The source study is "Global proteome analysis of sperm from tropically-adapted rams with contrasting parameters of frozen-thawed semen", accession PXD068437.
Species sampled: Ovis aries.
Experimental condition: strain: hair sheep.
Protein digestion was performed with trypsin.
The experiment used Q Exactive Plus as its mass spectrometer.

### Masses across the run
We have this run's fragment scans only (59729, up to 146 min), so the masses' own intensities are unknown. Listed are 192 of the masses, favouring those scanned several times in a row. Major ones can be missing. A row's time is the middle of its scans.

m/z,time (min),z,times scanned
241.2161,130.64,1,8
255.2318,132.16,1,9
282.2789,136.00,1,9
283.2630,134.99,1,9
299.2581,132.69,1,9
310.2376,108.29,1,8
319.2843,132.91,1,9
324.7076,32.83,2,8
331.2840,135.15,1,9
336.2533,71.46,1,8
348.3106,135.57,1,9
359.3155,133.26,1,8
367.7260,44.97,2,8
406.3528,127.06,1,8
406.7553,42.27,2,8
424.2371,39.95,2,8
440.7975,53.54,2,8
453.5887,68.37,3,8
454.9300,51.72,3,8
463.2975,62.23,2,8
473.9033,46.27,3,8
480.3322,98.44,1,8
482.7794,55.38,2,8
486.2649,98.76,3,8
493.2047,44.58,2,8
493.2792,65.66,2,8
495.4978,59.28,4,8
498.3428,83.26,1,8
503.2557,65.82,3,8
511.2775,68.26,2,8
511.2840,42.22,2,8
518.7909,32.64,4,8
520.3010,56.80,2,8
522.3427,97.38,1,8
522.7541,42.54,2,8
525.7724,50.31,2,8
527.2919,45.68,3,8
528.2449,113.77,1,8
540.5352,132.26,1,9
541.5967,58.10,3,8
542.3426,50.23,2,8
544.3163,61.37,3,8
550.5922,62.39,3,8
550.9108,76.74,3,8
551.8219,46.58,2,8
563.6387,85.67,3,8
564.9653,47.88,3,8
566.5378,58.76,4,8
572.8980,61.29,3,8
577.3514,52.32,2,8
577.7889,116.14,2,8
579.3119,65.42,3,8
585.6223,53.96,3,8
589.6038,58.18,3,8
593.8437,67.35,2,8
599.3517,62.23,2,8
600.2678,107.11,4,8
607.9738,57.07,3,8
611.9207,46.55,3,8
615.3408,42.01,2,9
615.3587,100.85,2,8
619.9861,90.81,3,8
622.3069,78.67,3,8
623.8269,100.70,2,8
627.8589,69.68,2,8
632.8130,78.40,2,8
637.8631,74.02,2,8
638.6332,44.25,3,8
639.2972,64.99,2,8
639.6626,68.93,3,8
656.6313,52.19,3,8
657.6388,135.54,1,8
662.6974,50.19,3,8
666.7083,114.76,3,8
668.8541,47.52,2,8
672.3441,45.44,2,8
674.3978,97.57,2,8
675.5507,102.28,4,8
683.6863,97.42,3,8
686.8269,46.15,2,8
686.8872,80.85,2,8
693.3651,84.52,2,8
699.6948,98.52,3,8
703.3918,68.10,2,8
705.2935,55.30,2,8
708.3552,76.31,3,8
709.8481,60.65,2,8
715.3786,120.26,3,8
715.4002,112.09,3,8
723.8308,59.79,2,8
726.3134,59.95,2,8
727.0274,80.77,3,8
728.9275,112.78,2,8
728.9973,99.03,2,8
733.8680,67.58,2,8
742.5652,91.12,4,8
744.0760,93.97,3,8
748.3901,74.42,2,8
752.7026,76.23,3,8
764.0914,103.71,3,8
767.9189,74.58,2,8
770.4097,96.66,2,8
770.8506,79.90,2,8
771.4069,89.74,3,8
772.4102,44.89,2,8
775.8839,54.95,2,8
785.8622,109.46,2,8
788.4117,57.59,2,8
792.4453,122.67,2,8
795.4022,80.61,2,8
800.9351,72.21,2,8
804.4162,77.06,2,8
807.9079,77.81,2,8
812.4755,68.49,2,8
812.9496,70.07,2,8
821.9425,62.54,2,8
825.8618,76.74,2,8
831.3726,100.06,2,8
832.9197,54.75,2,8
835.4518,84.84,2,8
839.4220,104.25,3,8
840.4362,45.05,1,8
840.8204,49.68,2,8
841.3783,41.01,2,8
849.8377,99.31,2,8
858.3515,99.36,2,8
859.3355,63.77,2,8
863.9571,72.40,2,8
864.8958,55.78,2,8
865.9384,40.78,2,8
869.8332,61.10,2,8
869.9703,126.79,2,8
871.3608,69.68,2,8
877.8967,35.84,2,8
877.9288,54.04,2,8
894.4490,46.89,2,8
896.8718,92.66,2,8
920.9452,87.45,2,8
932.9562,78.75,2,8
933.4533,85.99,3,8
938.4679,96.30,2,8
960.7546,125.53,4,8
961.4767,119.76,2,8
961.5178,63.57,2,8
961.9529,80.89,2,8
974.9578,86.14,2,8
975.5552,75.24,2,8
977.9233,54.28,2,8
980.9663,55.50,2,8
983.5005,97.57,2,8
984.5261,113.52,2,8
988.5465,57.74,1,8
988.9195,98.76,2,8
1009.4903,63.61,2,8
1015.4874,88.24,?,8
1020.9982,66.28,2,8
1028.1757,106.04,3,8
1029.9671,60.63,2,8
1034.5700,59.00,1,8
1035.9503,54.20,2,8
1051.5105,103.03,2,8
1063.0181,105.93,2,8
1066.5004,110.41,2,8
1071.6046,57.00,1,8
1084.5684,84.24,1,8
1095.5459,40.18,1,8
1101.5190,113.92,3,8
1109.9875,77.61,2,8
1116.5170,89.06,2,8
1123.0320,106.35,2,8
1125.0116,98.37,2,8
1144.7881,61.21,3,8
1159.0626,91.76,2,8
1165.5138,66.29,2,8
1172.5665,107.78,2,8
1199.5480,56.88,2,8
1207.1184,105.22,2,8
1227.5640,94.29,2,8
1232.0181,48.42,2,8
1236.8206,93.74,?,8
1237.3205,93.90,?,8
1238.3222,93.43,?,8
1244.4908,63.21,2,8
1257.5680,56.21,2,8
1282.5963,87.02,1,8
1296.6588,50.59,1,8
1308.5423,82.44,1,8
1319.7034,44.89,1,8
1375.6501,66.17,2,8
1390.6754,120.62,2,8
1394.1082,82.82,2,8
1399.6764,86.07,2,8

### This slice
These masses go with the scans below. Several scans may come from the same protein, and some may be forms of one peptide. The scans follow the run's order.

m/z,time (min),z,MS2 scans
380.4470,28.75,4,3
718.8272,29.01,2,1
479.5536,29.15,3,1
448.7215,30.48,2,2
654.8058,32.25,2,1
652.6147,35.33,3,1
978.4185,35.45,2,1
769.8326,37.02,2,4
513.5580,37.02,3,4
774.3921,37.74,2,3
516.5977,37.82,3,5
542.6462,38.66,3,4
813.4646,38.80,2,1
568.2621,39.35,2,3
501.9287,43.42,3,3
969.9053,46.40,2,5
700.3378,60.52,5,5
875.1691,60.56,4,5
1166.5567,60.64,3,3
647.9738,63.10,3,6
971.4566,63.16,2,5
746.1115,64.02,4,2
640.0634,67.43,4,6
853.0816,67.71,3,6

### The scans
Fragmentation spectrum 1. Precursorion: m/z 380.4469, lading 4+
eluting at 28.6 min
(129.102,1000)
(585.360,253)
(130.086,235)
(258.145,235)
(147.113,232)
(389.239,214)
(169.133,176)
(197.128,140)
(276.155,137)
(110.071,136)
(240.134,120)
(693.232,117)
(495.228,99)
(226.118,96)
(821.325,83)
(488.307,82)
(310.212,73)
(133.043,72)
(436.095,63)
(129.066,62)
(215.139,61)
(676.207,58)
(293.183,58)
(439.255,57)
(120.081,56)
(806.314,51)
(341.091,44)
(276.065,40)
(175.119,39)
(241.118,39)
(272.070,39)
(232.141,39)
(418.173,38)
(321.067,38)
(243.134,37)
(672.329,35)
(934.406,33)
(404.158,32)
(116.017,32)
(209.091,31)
Assignments: [(147.113, "y1"), (276.155, "y2"), (389.239, "y3"), (488.307, "y4"), (585.360, "y5"), (293.183, "y5(2+)"), (806.314, "b6"), (934.406, "b7"), (129.102, "y1-18"), (130.086, "y1-17"), (258.145, "y2-18"), (310.212, "internal PVL"), (404.158, "internal C[Carbamidomethyl]DK"), (418.173, "internal KEC[Carbamidomethyl]"), (436.095, "internal C[Carbamidomethyl]C[Carbamidomethyl]D"), (439.255, "internal PVLE"), (133.043, "imm C(cam)")]
Potential peptides:
1. LKEC[Carbamidomethyl]C[Carbamidomethyl]DKPVLEK (0.99)
Protein: Albumin (ALB, P14639)

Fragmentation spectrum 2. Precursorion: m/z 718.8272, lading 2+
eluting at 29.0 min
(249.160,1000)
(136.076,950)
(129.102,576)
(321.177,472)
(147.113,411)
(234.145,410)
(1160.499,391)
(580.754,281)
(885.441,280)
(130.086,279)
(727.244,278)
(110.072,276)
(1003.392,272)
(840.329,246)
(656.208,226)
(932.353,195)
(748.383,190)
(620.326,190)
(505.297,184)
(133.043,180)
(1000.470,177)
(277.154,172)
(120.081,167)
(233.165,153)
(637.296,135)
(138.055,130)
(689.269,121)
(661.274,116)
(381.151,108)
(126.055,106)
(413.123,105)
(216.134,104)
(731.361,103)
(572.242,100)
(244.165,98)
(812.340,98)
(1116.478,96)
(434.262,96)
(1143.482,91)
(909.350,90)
Assignments: [(147.113, "y1"), (234.145, "y2"), (321.177, "y3"), (434.262, "y4"), (505.297, "y5"), (620.326, "y6"), (748.383, "y7"), (885.441, "y8"), (1000.470, "y9"), (1160.499, "y10"), (580.754, "y10(2+)"), (637.296, "y11(2+)"), (277.154, "b2"), (689.269, "b5"), (932.353, "b7"), (1003.392, "b8"), (1116.478, "b9"), (129.102, "y1-18"), (130.086, "y1-17"), (216.134, "y2-18"), (731.361, "y7-17"), (1143.482, "y10-17"), (572.242, "y10-17(2+)"), (249.160, "a2"), (661.274, "a5"), (381.151, "internal DHQ"), (413.123, "internal C[Carbamidomethyl]DH"), (110.072, "imm H"), (133.043, "imm C(cam)"), (136.076, "imm Y")]
Potential peptides:
1. YIC[Carbamidomethyl]DHQDALSSK (0.99)
Protein: Albumin (ALB, P14639)

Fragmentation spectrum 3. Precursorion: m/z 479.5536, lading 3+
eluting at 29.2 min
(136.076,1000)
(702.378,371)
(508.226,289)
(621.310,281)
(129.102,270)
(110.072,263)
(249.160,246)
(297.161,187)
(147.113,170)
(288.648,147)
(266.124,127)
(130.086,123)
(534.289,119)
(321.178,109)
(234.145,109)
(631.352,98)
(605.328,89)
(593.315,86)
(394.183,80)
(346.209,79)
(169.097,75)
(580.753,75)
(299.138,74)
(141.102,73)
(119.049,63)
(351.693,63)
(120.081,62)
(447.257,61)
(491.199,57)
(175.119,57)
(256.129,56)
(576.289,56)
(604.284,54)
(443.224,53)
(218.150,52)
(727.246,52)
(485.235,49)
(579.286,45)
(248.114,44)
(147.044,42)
The same neutral mass as scan 2, at another charge and at about the same time. Shared peaks include scan 2's y1, y2, y3 and y10(2+).
Assignments: [(147.113, "y1"), (234.145, "y2"), (321.178, "y3"), (443.224, "y8(2+)"), (580.753, "y10(2+)"), (129.102, "y1-18"), (130.086, "y1-17"), (249.160, "a2"), (110.072, "imm H"), (136.076, "imm Y")]
Potential peptides:
1. YIC[Carbamidomethyl]DHQDALSSK (0.90)
Protein: Albumin (ALB, P14639)
Further peaks fit a co-eluting peptide: GAHQNIIPASTGAAK (3+, m/z 479.26): y2 218.150, b3 266.124, y4 346.209, b4 394.183, y5 447.257, b5 508.226, y6 534.289, y7 605.328, b6 621.310, y8 702.378

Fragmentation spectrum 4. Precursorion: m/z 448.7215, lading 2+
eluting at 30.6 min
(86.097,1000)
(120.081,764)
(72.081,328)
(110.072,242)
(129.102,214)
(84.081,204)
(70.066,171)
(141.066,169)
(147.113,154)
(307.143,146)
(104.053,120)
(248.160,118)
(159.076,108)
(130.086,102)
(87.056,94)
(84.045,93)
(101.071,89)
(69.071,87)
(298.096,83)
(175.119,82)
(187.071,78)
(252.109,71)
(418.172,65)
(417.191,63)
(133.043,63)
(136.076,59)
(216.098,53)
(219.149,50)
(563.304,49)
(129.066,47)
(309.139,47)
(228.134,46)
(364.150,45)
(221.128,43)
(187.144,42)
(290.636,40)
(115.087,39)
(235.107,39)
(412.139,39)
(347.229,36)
Assignments: [(147.113, "y1"), (248.160, "y2"), (347.229, "y3"), (563.304, "y5"), (187.071, "b2"), (129.102, "y1-18"), (130.086, "y1-17"), (159.076, "a2"), (364.150, "internal DFT"), (72.081, "imm V"), (84.081, "imm K-17"), (120.081, "imm F")]
Potential peptides:
1. ADFTDVTK (0.99)
Protein: Albumin (ALB, P14639)

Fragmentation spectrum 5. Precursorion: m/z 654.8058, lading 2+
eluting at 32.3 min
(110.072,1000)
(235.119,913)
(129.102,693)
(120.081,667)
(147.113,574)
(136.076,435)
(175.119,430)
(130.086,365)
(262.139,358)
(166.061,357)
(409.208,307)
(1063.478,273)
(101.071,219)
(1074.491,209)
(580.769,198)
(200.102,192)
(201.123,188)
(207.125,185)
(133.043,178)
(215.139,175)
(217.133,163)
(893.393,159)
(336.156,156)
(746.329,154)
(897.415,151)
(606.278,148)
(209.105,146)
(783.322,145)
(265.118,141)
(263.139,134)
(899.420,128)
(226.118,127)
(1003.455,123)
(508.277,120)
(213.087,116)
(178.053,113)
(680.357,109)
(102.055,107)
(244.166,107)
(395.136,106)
Assignments: [(147.113, "y1"), (262.139, "y2"), (409.208, "y3"), (508.277, "y4"), (680.357, "y6"), (1003.455, "y8"), (1074.491, "y9"), (606.278, "y10(2+)"), (235.119, "b2"), (129.102, "y1-18"), (130.086, "y1-17"), (783.322, "b7-18"), (207.125, "a2"), (201.123, "internal TV"), (209.105, "internal HA"), (336.156, "internal YAT"), (395.136, "internal AC[Carbamidomethyl]Y"), (110.072, "imm H"), (120.081, "imm F"), (133.043, "imm C(cam)"), (136.076, "imm Y")]
Potential peptides:
1. PHAC[Carbamidomethyl]YATVFDK (0.99)
Protein: Albumin (ALB, P14639)

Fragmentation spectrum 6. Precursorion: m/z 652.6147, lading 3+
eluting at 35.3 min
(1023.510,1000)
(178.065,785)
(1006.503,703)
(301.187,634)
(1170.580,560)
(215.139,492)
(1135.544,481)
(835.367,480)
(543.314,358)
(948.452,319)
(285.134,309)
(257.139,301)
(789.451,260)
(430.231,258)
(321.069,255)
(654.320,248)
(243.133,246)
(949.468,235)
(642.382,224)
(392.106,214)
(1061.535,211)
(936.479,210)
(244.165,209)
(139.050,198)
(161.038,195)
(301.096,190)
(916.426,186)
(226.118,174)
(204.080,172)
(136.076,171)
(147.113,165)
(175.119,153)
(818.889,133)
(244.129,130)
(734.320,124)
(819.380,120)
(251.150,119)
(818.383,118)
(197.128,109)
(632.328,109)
Assignments: [(147.113, "y1"), (244.165, "y2"), (301.187, "y3"), (430.231, "y4"), (543.314, "y5"), (642.382, "y6"), (789.451, "y7"), (1006.503, "y9"), (1135.544, "y10"), (632.328, "y11(2+)"), (818.383, "y15(2+)"), (321.069, "b2"), (392.106, "b3"), (818.889, "y15(2+) 13C")]
Potential peptides:
1. C[Carbamidomethyl]C[Carbamidomethyl]AADDKEGC[Carbamidomethyl]FVLEGPK (0.99)
Protein: Albumin (ALB, P14639)
Further peaks fit a co-eluting peptide: EILLTEEEAEK (2+, m/z 652.34): b2 243.133, y6 734.320, y7 835.367, y8 948.452, y9 1061.535

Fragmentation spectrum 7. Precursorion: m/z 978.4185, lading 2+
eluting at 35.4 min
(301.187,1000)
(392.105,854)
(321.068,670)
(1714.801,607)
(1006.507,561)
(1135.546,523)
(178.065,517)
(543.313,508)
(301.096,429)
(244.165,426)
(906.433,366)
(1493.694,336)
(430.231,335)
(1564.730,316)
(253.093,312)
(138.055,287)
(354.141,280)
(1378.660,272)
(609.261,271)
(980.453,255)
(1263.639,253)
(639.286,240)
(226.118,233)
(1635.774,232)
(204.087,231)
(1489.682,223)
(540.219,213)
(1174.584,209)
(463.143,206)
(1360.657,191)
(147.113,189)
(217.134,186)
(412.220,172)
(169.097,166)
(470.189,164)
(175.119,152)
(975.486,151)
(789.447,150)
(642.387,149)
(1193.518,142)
Same neutral mass as scan 6, at another charge and at about the same time. Recurring here: scan 6's y2, y3, y4, y5, y6, y7, y9 and y10.
Assignments: [(147.113, "y1"), (244.165, "y2"), (301.187, "y3"), (430.231, "y4"), (543.313, "y5"), (642.387, "y6"), (789.447, "y7"), (1006.507, "y9"), (1135.546, "y10"), (1263.639, "y11"), (1378.660, "y12"), (1493.694, "y13"), (1564.730, "y14"), (1635.774, "y15"), (321.068, "b2"), (392.105, "b3"), (463.143, "b4"), (412.220, "y4-18"), (1360.657, "y12-18")]
Potential peptides:
1. C[Carbamidomethyl]C[Carbamidomethyl]AADDKEGC[Carbamidomethyl]FVLEGPK (0.99)
Protein: Albumin (ALB, P14639)

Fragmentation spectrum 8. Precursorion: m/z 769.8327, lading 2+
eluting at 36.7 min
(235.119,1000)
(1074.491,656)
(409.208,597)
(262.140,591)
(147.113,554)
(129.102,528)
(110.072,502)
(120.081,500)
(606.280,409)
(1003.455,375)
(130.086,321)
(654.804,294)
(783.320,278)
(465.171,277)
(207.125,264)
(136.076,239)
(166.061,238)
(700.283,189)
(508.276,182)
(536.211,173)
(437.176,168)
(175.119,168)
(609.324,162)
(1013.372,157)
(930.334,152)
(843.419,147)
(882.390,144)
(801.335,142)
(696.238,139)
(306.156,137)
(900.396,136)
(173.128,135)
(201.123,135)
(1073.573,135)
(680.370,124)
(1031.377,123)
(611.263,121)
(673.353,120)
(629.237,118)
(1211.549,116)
Against scan 5, the neutral mass is about 230.05 Da heavier. Recurring here: that scan's y1, y2, y3, y4, y8, y9 and y10(2+). Moved by the same mass: scan 5's b2 to 465.171 (b4 here).
Assignments: [(147.113, "y1"), (262.140, "y2"), (409.208, "y3"), (508.276, "y4"), (609.324, "y5"), (843.419, "y7"), (1003.455, "y8"), (1074.491, "y9"), (1211.549, "y10"), (606.280, "y10(2+)"), (654.804, "y11(2+)"), (465.171, "b4"), (536.211, "b5"), (696.238, "b6"), (930.334, "b8"), (129.102, "y1-18"), (130.086, "y1-17"), (1013.372, "b9-18"), (437.176, "a4"), (173.128, "internal TV-28"), (201.123, "internal TV"), (207.125, "internal PH-28"), (235.119, "internal PH"), (306.156, "internal PHA"), (700.283, "internal PHAC[Carbamidomethyl]YA"), (110.072, "imm H"), (120.081, "imm F"), (136.076, "imm Y")]
Potential peptides:
1. DDPHAC[Carbamidomethyl]YATVFDK (0.99)
Protein: a variant or close relative of Albumin (ALB, P14639)

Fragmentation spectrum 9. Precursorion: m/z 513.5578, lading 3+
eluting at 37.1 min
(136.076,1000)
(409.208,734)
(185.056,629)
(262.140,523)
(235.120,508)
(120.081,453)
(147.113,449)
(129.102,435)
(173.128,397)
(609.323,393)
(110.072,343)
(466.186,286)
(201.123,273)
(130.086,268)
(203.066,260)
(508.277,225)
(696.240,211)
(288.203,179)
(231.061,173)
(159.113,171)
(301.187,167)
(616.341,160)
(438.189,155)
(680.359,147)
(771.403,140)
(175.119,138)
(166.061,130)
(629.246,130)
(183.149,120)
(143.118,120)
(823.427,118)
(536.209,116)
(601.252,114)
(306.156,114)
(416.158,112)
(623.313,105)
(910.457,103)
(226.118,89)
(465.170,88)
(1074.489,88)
Same neutral mass as scan 8, at another charge and at about the same time. Recurring here: scan 8's b5, b6, y1, y2, y3, y4, y5 and y9.
Assignments: [(147.113, "y1"), (262.140, "y2"), (409.208, "y3"), (508.277, "y4"), (609.323, "y5"), (680.359, "y6"), (1074.489, "y9"), (231.061, "b2"), (465.170, "b4"), (536.209, "b5"), (696.240, "b6"), (129.102, "y1-18"), (130.086, "y1-17"), (203.066, "a2"), (173.128, "internal TV-28"), (201.123, "internal TV"), (235.120, "internal PH"), (306.156, "internal PHA"), (466.186, "internal PHAC[Carbamidomethyl]"), (629.246, "internal PHAC[Carbamidomethyl]Y"), (110.072, "imm H"), (120.081, "imm F"), (136.076, "imm Y")]
Potential peptides:
1. DDPHAC[Carbamidomethyl]YATVFDK (0.99)
Protein: a variant or close relative of Albumin (ALB, P14639)

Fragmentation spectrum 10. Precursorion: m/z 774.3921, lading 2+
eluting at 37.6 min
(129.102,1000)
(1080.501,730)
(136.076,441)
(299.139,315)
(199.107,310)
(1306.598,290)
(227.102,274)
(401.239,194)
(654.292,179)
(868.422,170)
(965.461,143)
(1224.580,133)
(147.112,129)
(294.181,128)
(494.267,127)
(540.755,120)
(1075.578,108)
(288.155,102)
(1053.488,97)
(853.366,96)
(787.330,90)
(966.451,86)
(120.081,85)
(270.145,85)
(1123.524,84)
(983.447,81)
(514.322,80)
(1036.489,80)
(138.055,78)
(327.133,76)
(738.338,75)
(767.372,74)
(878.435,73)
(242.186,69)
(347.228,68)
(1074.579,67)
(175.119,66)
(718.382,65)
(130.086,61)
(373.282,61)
Assignments: [(147.112, "y1"), (294.181, "y2"), (654.292, "y5"), (767.372, "y6"), (868.422, "y7"), (983.447, "y8"), (1080.501, "y9"), (540.755, "y9(2+)"), (1306.598, "y11"), (242.186, "b2"), (129.102, "y1-18"), (130.086, "y1-17"), (120.081, "imm F")]
Potential peptides:
1. LKPEPDTLC[Carbamidomethyl]AEFK (0.99)
Protein: Albumin (ALB, P14639)

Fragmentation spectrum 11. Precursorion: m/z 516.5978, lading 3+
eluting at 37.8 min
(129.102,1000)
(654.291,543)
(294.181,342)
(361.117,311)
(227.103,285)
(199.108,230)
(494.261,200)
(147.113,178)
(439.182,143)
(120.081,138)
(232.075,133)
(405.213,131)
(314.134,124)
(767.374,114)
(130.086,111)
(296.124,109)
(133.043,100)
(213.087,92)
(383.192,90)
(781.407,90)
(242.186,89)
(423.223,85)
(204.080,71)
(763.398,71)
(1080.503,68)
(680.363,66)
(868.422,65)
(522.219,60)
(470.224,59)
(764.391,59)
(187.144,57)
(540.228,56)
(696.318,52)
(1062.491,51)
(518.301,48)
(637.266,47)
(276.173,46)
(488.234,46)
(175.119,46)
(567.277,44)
The same neutral mass as scan 10, at another charge and at about the same time. Shared peaks include that scan's b2, y1, y2, y5, y6, y7 and y9.
Assignments: [(147.113, "y1"), (294.181, "y2"), (423.223, "y3"), (494.261, "y4"), (654.291, "y5"), (767.374, "y6"), (868.422, "y7"), (1080.503, "y9"), (242.186, "b2"), (680.363, "b6"), (781.407, "b7"), (129.102, "y1-18"), (130.086, "y1-17"), (276.173, "y2-18"), (405.213, "y3-18"), (637.266, "y5-17"), (1062.491, "y9-18"), (763.398, "b7-18"), (199.108, "internal PE-28"), (204.080, "internal C[Carbamidomethyl]A-28"), (213.087, "internal PD"), (227.103, "internal PE"), (232.075, "internal C[Carbamidomethyl]A"), (296.124, "internal PDT-18"), (314.134, "internal PDT"), (361.117, "internal C[Carbamidomethyl]AE"), (439.182, "internal PEPD"), (540.228, "internal PEPDT"), (120.081, "imm F"), (133.043, "imm C(cam)")]
Potential peptides:
1. LKPEPDTLC[Carbamidomethyl]AEFK (0.99)
Protein: Albumin (ALB, P14639)

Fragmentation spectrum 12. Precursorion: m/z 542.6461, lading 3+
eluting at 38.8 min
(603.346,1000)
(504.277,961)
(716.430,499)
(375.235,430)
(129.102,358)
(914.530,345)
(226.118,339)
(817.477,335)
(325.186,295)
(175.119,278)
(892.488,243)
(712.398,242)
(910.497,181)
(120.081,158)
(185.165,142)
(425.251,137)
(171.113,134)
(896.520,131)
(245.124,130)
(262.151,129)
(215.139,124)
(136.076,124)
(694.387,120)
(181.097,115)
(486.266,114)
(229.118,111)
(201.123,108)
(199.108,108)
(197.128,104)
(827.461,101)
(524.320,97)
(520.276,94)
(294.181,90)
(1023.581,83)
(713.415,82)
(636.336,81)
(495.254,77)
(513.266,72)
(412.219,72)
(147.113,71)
Assignments: [(175.119, "y1"), (262.151, "y2"), (375.235, "y3"), (504.277, "y4"), (603.346, "y5"), (716.430, "y6"), (817.477, "y7"), (914.530, "y8"), (425.251, "b4"), (524.320, "b5"), (712.398, "b7"), (910.497, "b9"), (1023.581, "b10"), (245.124, "y2-17"), (486.266, "y4-18"), (896.520, "y8-18"), (694.387, "b7-18"), (892.488, "b9-18"), (171.113, "internal TP-28"), (181.097, "internal TP-18"), (197.128, "internal TL-18"), (199.108, "internal TP"), (201.123, "internal IS"), (215.139, "internal TL"), (226.118, "internal PQ"), (229.118, "internal VE"), (325.186, "internal PQV"), (412.219, "internal PQVS"), (513.266, "internal PQVST")]
Potential peptides:
1. KAPQVSTPTLVEISR (0.99)
Protein: Albumin (ALB, P14639)

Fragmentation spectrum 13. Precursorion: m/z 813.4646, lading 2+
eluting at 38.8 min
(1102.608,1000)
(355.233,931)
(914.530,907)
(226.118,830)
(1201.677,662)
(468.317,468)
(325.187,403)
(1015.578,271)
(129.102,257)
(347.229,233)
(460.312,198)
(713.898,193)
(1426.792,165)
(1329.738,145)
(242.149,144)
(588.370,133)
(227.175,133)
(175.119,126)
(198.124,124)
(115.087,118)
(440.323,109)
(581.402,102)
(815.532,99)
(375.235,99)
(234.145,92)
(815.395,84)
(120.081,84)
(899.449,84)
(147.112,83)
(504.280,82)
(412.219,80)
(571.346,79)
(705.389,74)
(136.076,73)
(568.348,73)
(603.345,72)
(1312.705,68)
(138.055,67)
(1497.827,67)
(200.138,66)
Same neutral mass as scan 12, in a different charge state and at about the same time. Recurring here: that scan's y1, y3, y4, y5 and y8.
Assignments: [(175.119, "y1"), (375.235, "y3"), (504.280, "y4"), (603.345, "y5"), (914.530, "y8"), (1015.578, "y9"), (1102.608, "y10"), (1201.677, "y11"), (1329.738, "y12"), (1426.792, "y13"), (713.898, "y13(2+)"), (1497.827, "y14"), (200.138, "b2"), (1312.705, "y12-17"), (705.389, "y13-17(2+)"), (198.124, "internal PQ-28"), (226.118, "internal PQ"), (325.187, "internal PQV"), (412.219, "internal PQVS")]
Potential peptides:
1. KAPQVSTPTLVEISR (0.99)
Protein: Albumin (ALB, P14639)

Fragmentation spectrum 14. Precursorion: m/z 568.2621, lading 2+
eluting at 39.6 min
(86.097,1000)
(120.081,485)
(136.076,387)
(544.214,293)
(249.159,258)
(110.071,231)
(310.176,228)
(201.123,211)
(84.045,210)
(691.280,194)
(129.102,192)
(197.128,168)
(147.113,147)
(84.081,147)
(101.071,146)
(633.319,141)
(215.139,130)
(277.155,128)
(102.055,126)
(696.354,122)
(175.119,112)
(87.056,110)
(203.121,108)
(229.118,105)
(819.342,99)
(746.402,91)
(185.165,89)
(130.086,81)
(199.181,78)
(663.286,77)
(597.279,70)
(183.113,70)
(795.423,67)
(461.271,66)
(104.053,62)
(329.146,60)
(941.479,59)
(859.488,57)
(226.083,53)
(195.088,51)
Assignments: [(195.088, "b2"), (544.214, "b5"), (691.280, "b6"), (819.342, "b7"), (663.286, "a6"), (84.045, "imm E-18"), (86.097, "imm L/I"), (87.056, "imm N"), (101.071, "imm Q"), (102.055, "imm E"), (110.071, "imm H"), (120.081, "imm F"), (136.076, "imm Y")]
Potential peptides:
1. HGEYGFQNAL (0.45)
Protein: Albumin (ALB, P14639), if the peptide is right

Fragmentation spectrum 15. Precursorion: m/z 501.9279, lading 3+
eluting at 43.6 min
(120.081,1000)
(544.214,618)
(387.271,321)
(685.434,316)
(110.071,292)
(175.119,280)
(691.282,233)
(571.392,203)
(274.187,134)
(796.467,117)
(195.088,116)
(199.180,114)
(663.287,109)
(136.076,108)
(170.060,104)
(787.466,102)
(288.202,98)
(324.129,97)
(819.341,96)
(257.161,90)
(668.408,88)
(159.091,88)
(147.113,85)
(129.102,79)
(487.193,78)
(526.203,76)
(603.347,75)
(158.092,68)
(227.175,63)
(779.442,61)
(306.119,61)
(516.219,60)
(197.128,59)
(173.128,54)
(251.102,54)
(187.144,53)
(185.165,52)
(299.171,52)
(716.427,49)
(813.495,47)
Assignments: [(175.119, "y1"), (274.187, "y2"), (387.271, "y3"), (571.392, "y5"), (685.434, "y6"), (813.495, "y7"), (195.088, "b2"), (324.129, "b3"), (487.193, "b4"), (544.214, "b5"), (691.282, "b6"), (819.341, "b7"), (158.092, "y1-17"), (257.161, "y2-17"), (668.408, "y6-17"), (796.467, "y7-17"), (306.119, "b3-18"), (526.203, "b5-18"), (516.219, "a5"), (663.287, "a6"), (199.180, "internal LI-28"), (227.175, "internal LI"), (299.171, "internal NAL"), (110.071, "imm H"), (120.081, "imm F"), (136.076, "imm Y")]
Potential peptides:
1. HGEYGFQNALIVR (0.99)
Protein: Albumin (ALB, P14639)

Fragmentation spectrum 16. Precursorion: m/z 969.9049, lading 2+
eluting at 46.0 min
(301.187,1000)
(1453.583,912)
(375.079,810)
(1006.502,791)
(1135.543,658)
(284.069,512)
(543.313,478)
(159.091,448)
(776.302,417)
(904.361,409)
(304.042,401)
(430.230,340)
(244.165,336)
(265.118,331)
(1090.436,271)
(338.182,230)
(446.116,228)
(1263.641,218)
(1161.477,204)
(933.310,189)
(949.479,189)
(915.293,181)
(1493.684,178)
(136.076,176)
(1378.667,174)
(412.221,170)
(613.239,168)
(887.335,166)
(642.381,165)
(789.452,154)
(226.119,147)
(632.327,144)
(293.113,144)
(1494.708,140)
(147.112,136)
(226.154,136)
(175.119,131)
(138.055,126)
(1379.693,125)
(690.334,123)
Relative to scan 6, this peptide measures about 17.03 Da lighter. Recurring here: that scan's y3, y4, y5, y6, y7, y9, y10 and y11(2+). Moved by the same mass: scan 6's b2 to 304.042, b3 to 375.079.
Assignments: [(147.112, "y1"), (244.165, "y2"), (301.187, "y3"), (430.230, "y4"), (543.313, "y5"), (642.381, "y6"), (789.452, "y7"), (949.479, "y8"), (1006.502, "y9"), (1135.543, "y10"), (1263.641, "y11"), (632.327, "y11(2+)"), (1378.667, "y12"), (1493.684, "y13"), (304.042, "b2"), (375.079, "b3"), (446.116, "b4"), (933.310, "b8"), (226.154, "y2-18"), (412.221, "y4-18"), (915.293, "b8-18")]
Potential peptides:
1. C[Pyro-carbamidomethyl]C[Carbamidomethyl]AADDKEGC[Carbamidomethyl]FVLEGPK (0.90)
Protein: Albumin (ALB, P14639)

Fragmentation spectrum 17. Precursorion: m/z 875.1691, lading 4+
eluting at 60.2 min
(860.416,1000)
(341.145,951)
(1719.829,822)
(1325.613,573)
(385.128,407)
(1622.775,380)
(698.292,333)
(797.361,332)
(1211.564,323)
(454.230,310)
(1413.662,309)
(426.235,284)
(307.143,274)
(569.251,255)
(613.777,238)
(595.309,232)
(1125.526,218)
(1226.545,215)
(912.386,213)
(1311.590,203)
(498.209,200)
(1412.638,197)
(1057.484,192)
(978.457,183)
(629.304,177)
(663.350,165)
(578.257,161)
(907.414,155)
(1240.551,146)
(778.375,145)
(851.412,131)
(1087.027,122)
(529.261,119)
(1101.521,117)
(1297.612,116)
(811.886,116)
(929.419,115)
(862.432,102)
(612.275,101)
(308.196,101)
Assignments: [(307.143, "y2"), (663.350, "y5"), (778.375, "y6"), (907.414, "y7"), (978.457, "y8"), (1125.526, "y9"), (1240.551, "y10"), (1311.590, "y11"), (1412.638, "y12"), (1622.775, "y14"), (811.886, "y14(2+)"), (1719.829, "y15"), (860.416, "y15(2+)"), (1087.027, "y19(2+)"), (385.128, "b3"), (498.209, "b4"), (569.251, "b5"), (698.292, "b6"), (797.361, "b7"), (912.386, "b8"), (578.257, "b10(2+)"), (1226.545, "b11"), (613.777, "b11(2+)"), (1325.613, "b12"), (851.412, "y15-18(2+)"), (1297.612, "a12"), (308.196, "internal LPP"), (341.145, "internal PEN"), (454.230, "internal PENL"), (595.309, "internal PPLTAD")]
Potential peptides:
1. SHC[Carbamidomethyl]IAEVDKDAVPENLPPLTADFAEDKEVC[Carbamidomethyl]K (0.99)
Protein: Albumin (ALB, P14639)

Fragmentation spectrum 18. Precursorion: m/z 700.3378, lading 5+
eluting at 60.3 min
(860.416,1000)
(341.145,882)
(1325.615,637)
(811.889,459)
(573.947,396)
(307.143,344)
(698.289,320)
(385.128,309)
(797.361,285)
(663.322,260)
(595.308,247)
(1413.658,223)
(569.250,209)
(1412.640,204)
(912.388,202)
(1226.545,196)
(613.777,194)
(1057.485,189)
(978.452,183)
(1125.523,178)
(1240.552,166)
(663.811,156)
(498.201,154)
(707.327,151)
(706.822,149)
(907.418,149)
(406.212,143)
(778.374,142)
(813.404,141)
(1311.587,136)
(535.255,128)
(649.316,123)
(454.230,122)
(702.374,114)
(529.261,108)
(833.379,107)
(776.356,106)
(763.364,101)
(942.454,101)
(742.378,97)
Same neutral mass as scan 17, in a different charge state and at about the same time. The peaks in common include scan 17's y7, y8, y9, y10, y11, y12, y14(2+) and y15(2+).
Assignments: [(307.143, "y2"), (406.212, "y3"), (535.255, "y4"), (778.374, "y6"), (907.418, "y7"), (978.452, "y8"), (1125.523, "y9"), (1240.552, "y10"), (1311.587, "y11"), (1412.640, "y12"), (706.822, "y12(2+)"), (763.364, "y13(2+)"), (811.889, "y14(2+)"), (860.416, "y15(2+)"), (573.947, "y15(3+)"), (385.128, "b3"), (569.250, "b5"), (698.289, "b6"), (797.361, "b7"), (912.388, "b8"), (1226.545, "b11"), (613.777, "b11(2+)"), (1325.615, "b12"), (776.356, "b14(2+)"), (833.379, "b15(2+)"), (341.145, "internal PEN"), (454.230, "internal PENL"), (595.308, "internal PPLTAD"), (707.327, "y12(2+) 13C")]
Potential peptides:
1. SHC[Carbamidomethyl]IAEVDKDAVPENLPPLTADFAEDKEVC[Carbamidomethyl]K (0.99)
Protein: Albumin (ALB, P14639)

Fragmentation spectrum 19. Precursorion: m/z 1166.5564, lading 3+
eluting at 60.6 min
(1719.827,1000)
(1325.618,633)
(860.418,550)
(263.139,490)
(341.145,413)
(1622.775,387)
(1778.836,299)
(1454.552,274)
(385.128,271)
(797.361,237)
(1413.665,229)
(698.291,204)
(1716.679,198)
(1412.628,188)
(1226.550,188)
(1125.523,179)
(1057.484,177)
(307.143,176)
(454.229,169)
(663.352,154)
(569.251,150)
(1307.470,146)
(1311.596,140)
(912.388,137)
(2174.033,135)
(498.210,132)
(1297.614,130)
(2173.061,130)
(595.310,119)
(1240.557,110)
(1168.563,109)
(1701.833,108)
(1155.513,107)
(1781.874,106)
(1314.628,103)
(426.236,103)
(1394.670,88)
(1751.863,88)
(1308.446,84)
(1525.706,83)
The same neutral mass as scan 17, in a different charge state and at about the same time. Shared peaks include scan 17's y5, y9, y10, y11, y12, y14, y15 and y15(2+).
Assignments: [(307.143, "y2"), (663.352, "y5"), (1125.523, "y9"), (1240.557, "y10"), (1311.596, "y11"), (1412.628, "y12"), (1525.706, "y13"), (1622.775, "y14"), (1719.827, "y15"), (860.418, "y15(2+)"), (2173.061, "y19"), (385.128, "b3"), (498.210, "b4"), (569.251, "b5"), (698.291, "b6"), (797.361, "b7"), (912.388, "b8"), (1155.513, "b10"), (1226.550, "b11"), (1325.618, "b12"), (1778.836, "b16"), (1701.833, "y15-18"), (1297.614, "a12"), (341.145, "internal PEN"), (454.229, "internal PENL"), (595.310, "internal PPLTAD")]
Potential peptides:
1. SHC[Carbamidomethyl]IAEVDKDAVPENLPPLTADFAEDKEVC[Carbamidomethyl]K (0.99)
Protein: Albumin (ALB, P14639)

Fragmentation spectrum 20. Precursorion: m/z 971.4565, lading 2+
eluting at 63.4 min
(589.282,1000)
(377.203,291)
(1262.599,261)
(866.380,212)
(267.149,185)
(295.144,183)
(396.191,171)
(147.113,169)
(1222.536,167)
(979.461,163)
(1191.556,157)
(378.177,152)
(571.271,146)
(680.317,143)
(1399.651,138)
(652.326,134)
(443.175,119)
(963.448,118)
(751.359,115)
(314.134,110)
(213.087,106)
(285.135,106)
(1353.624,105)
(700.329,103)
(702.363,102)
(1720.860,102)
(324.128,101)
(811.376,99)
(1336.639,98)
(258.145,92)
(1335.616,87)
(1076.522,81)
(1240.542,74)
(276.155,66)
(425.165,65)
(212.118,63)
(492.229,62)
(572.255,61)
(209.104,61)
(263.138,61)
Assignments: [(147.113, "y1"), (276.155, "y2"), (377.203, "y3"), (492.229, "y4"), (589.282, "y5"), (702.363, "y6"), (963.448, "y8"), (1076.522, "y9"), (1191.556, "y10"), (1262.599, "y11"), (1399.651, "y12"), (700.329, "y12(2+)"), (295.144, "b2"), (396.191, "b3"), (680.317, "b5"), (751.359, "b6"), (866.380, "b7"), (979.461, "b8"), (1240.542, "b10"), (1353.624, "b11"), (258.145, "y2-18"), (571.271, "y5-18"), (572.255, "y5-17"), (378.177, "b3-18"), (1222.536, "b10-18"), (1335.616, "b11-18"), (267.149, "a2"), (652.326, "a5"), (209.104, "internal HA"), (213.087, "internal PD"), (285.135, "internal FH"), (314.134, "internal PDT"), (324.128, "internal HAD"), (443.175, "internal PDTE")]
Potential peptides:
1. FFTFHADIC[Carbamidomethyl]TLPDTEK (0.99)
Protein: Albumin (ALB, P14639)

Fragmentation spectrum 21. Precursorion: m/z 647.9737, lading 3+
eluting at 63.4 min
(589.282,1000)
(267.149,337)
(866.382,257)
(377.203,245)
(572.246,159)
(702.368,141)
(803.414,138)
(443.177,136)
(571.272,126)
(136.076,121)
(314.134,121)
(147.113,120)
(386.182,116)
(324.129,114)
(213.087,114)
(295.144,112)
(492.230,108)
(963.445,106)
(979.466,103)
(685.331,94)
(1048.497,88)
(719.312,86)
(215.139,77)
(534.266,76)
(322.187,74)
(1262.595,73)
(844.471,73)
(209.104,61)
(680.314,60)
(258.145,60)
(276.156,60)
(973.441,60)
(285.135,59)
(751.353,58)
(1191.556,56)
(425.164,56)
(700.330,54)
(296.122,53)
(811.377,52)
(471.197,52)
Same neutral mass as scan 20, in a different charge state and at about the same time. Recurring here: that scan's y3, y4, y5, y6, y8, y10, y11 and y12(2+).
Assignments: [(147.113, "y1"), (276.156, "y2"), (377.203, "y3"), (492.230, "y4"), (589.282, "y5"), (702.368, "y6"), (803.414, "y7"), (963.445, "y8"), (1191.556, "y10"), (1262.595, "y11"), (700.330, "y12(2+)"), (295.144, "b2"), (680.314, "b5"), (751.353, "b6"), (866.382, "b7"), (979.466, "b8"), (258.145, "y2-18"), (571.272, "y5-18"), (267.149, "a2"), (209.104, "internal HA"), (213.087, "internal PD"), (215.139, "internal TL"), (285.135, "internal FH"), (296.122, "internal PDT-18"), (314.134, "internal PDT"), (324.129, "internal HAD"), (386.182, "internal TFH"), (443.177, "internal PDTE"), (471.197, "internal FHAD")]
Potential peptides:
1. FFTFHADIC[Carbamidomethyl]TLPDTEK (0.99)
Protein: Albumin (ALB, P14639)

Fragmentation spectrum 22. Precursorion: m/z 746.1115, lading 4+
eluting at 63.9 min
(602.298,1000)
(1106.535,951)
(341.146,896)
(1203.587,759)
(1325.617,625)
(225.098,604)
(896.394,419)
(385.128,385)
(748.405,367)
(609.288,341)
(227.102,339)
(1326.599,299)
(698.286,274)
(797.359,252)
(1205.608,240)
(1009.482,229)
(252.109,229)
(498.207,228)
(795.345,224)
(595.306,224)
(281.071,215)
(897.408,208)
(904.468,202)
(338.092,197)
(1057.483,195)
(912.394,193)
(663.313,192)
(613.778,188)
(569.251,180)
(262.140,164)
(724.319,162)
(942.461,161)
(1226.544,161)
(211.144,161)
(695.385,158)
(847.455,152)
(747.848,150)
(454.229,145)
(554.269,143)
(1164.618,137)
Compared with scan 17, the neutral mass is about 516.23 Da lighter. Recurring here: scan 17's b4, b5, b6, b7, b8, b11, b11(2+) and b12. Moved by the same mass: that scan's y6 to 262.140 (y2 here), y9 to 609.288 (y5 here), y10 to 724.319 (y6 here), y11 to 795.345 (y7 here), y12 to 896.394 (y8 here).
Assignments: [(262.140, "y2"), (609.288, "y5"), (724.319, "y6"), (795.345, "y7"), (896.394, "y8"), (1009.482, "y9"), (1106.535, "y10"), (1203.587, "y11"), (602.298, "y11(2+)"), (225.098, "b2"), (385.128, "b3"), (498.207, "b4"), (569.251, "b5"), (698.286, "b6"), (797.359, "b7"), (912.394, "b8"), (1226.544, "b11"), (613.778, "b11(2+)"), (1325.617, "b12"), (663.313, "b12(2+)"), (211.144, "internal LP"), (227.102, "internal PE"), (341.146, "internal PEN"), (454.229, "internal PENL"), (595.306, "internal PPLTAD")]
Potential peptides:
1. SHC[Carbamidomethyl]IAEVDKDAVPENLPPLTADFAEDK (0.99)
Protein: Albumin (ALB, P14639)

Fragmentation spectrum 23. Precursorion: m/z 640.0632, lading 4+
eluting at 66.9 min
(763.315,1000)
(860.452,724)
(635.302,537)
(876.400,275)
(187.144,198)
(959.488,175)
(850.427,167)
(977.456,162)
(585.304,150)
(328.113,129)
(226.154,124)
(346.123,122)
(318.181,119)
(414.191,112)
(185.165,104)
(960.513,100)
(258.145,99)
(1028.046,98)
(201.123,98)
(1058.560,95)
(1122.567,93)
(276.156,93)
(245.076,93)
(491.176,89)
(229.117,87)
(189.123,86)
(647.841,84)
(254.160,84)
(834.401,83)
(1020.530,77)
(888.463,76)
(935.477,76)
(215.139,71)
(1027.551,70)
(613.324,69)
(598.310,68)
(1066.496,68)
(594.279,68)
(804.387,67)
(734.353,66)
Assignments: [(276.156, "y2"), (635.302, "y5"), (860.452, "y7"), (1122.567, "y9"), (734.353, "y12(2+)"), (254.160, "b2"), (414.191, "b3"), (763.315, "b6"), (876.400, "b7"), (977.456, "b8"), (804.387, "b20(3+)"), (258.145, "y2-18"), (594.279, "b10-18(2+)"), (187.144, "internal LT-28"), (201.123, "internal DL-28"), (215.139, "internal LT"), (226.154, "internal PK"), (229.117, "internal DL"), (245.076, "internal DE"), (328.113, "internal DET-18"), (346.123, "internal DET"), (585.304, "internal PKPFD")]
Potential peptides:
1. RPC[Carbamidomethyl]FSDLTLDETYVPKPFDEK (0.99)
Protein: Albumin (ALB, P14639)

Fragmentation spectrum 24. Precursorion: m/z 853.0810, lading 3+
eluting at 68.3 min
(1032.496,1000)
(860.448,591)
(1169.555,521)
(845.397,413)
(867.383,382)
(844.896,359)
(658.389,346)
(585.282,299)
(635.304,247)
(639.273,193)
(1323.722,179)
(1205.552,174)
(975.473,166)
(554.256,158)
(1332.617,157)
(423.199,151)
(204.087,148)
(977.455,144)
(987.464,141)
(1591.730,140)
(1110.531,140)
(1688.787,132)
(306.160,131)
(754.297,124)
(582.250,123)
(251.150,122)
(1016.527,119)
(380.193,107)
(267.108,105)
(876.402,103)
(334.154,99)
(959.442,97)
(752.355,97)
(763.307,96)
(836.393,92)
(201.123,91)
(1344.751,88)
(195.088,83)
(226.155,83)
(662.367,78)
Same neutral mass as scan 23, in a different charge state. The peaks in common include scan 23's b6, b7, b8, y5 and y7.
Assignments: [(635.304, "y5"), (860.448, "y7"), (763.307, "b6"), (876.402, "b7"), (977.455, "b8"), (1205.552, "b10"), (959.442, "b8-18")]
Potential peptides:
1. RPC[Carbamidomethyl]FSDLTLDETYVPKPFDEK (0.90)
Protein: Albumin (ALB, P14639)

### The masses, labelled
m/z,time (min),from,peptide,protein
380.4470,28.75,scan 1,LKEC[Carbamidomethyl]C[Carbamidomethyl]DKPVLEK,ALB
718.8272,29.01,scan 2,YIC[Carbamidomethyl]DHQDALSSK,ALB
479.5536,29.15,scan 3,YIC[Carbamidomethyl]DHQDALSSK,ALB
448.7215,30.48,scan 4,ADFTDVTK,ALB
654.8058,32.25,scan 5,PHAC[Carbamidomethyl]YATVFDK,ALB
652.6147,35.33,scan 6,C[Carbamidomethyl]C[Carbamidomethyl]AADDKEGC[Carbamidomethyl]FVLEGPK,ALB
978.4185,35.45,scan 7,C[Carbamidomethyl]C[Carbamidomethyl]AADDKEGC[Carbamidomethyl]FVLEGPK,ALB
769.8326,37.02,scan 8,DDPHAC[Carbamidomethyl]YATVFDK,a variant or close relative of ALB
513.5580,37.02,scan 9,DDPHAC[Carbamidomethyl]YATVFDK,a variant or close relative of ALB
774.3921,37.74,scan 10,LKPEPDTLC[Carbamidomethyl]AEFK,ALB
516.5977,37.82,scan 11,LKPEPDTLC[Carbamidomethyl]AEFK,ALB
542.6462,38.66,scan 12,KAPQVSTPTLVEISR,ALB
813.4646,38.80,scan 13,KAPQVSTPTLVEISR,ALB
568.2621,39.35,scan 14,HGEYGFQNAL (only a guess),"ALB, if the peptide is right"
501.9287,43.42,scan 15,HGEYGFQNALIVR,ALB
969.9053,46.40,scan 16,C[Pyro-carbamidomethyl]C[Carbamidomethyl]AADDKEGC[Carbamidomethyl]FVLEGPK,ALB
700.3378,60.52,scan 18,SHC[Carbamidomethyl]IAEVDKDAVPENLPPLTADFAEDKEVC[Carbamidomethyl]K,ALB
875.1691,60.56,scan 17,SHC[Carbamidomethyl]IAEVDKDAVPENLPPLTADFAEDKEVC[Carbamidomethyl]K,ALB
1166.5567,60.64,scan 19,SHC[Carbamidomethyl]IAEVDKDAVPENLPPLTADFAEDKEVC[Carbamidomethyl]K,ALB
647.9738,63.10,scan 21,FFTFHADIC[Carbamidomethyl]TLPDTEK,ALB
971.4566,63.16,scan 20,FFTFHADIC[Carbamidomethyl]TLPDTEK,ALB
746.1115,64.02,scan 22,SHC[Carbamidomethyl]IAEVDKDAVPENLPPLTADFAEDK,ALB
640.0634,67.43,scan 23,RPC[Carbamidomethyl]FSDLTLDETYVPKPFDEK,ALB
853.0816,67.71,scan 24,RPC[Carbamidomethyl]FSDLTLDETYVPKPFDEK,ALB

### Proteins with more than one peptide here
- Scans 1, 2, 3, 4, 5, 6, 7, 8, 9, 10, 11, 12, 13, 15, 16, 17, 18, 19, 20, 21, 22, 23 and 24: 13 peptides of Albumin (ALB, P14639) or of its close relatives. Scan 14 may belong here too.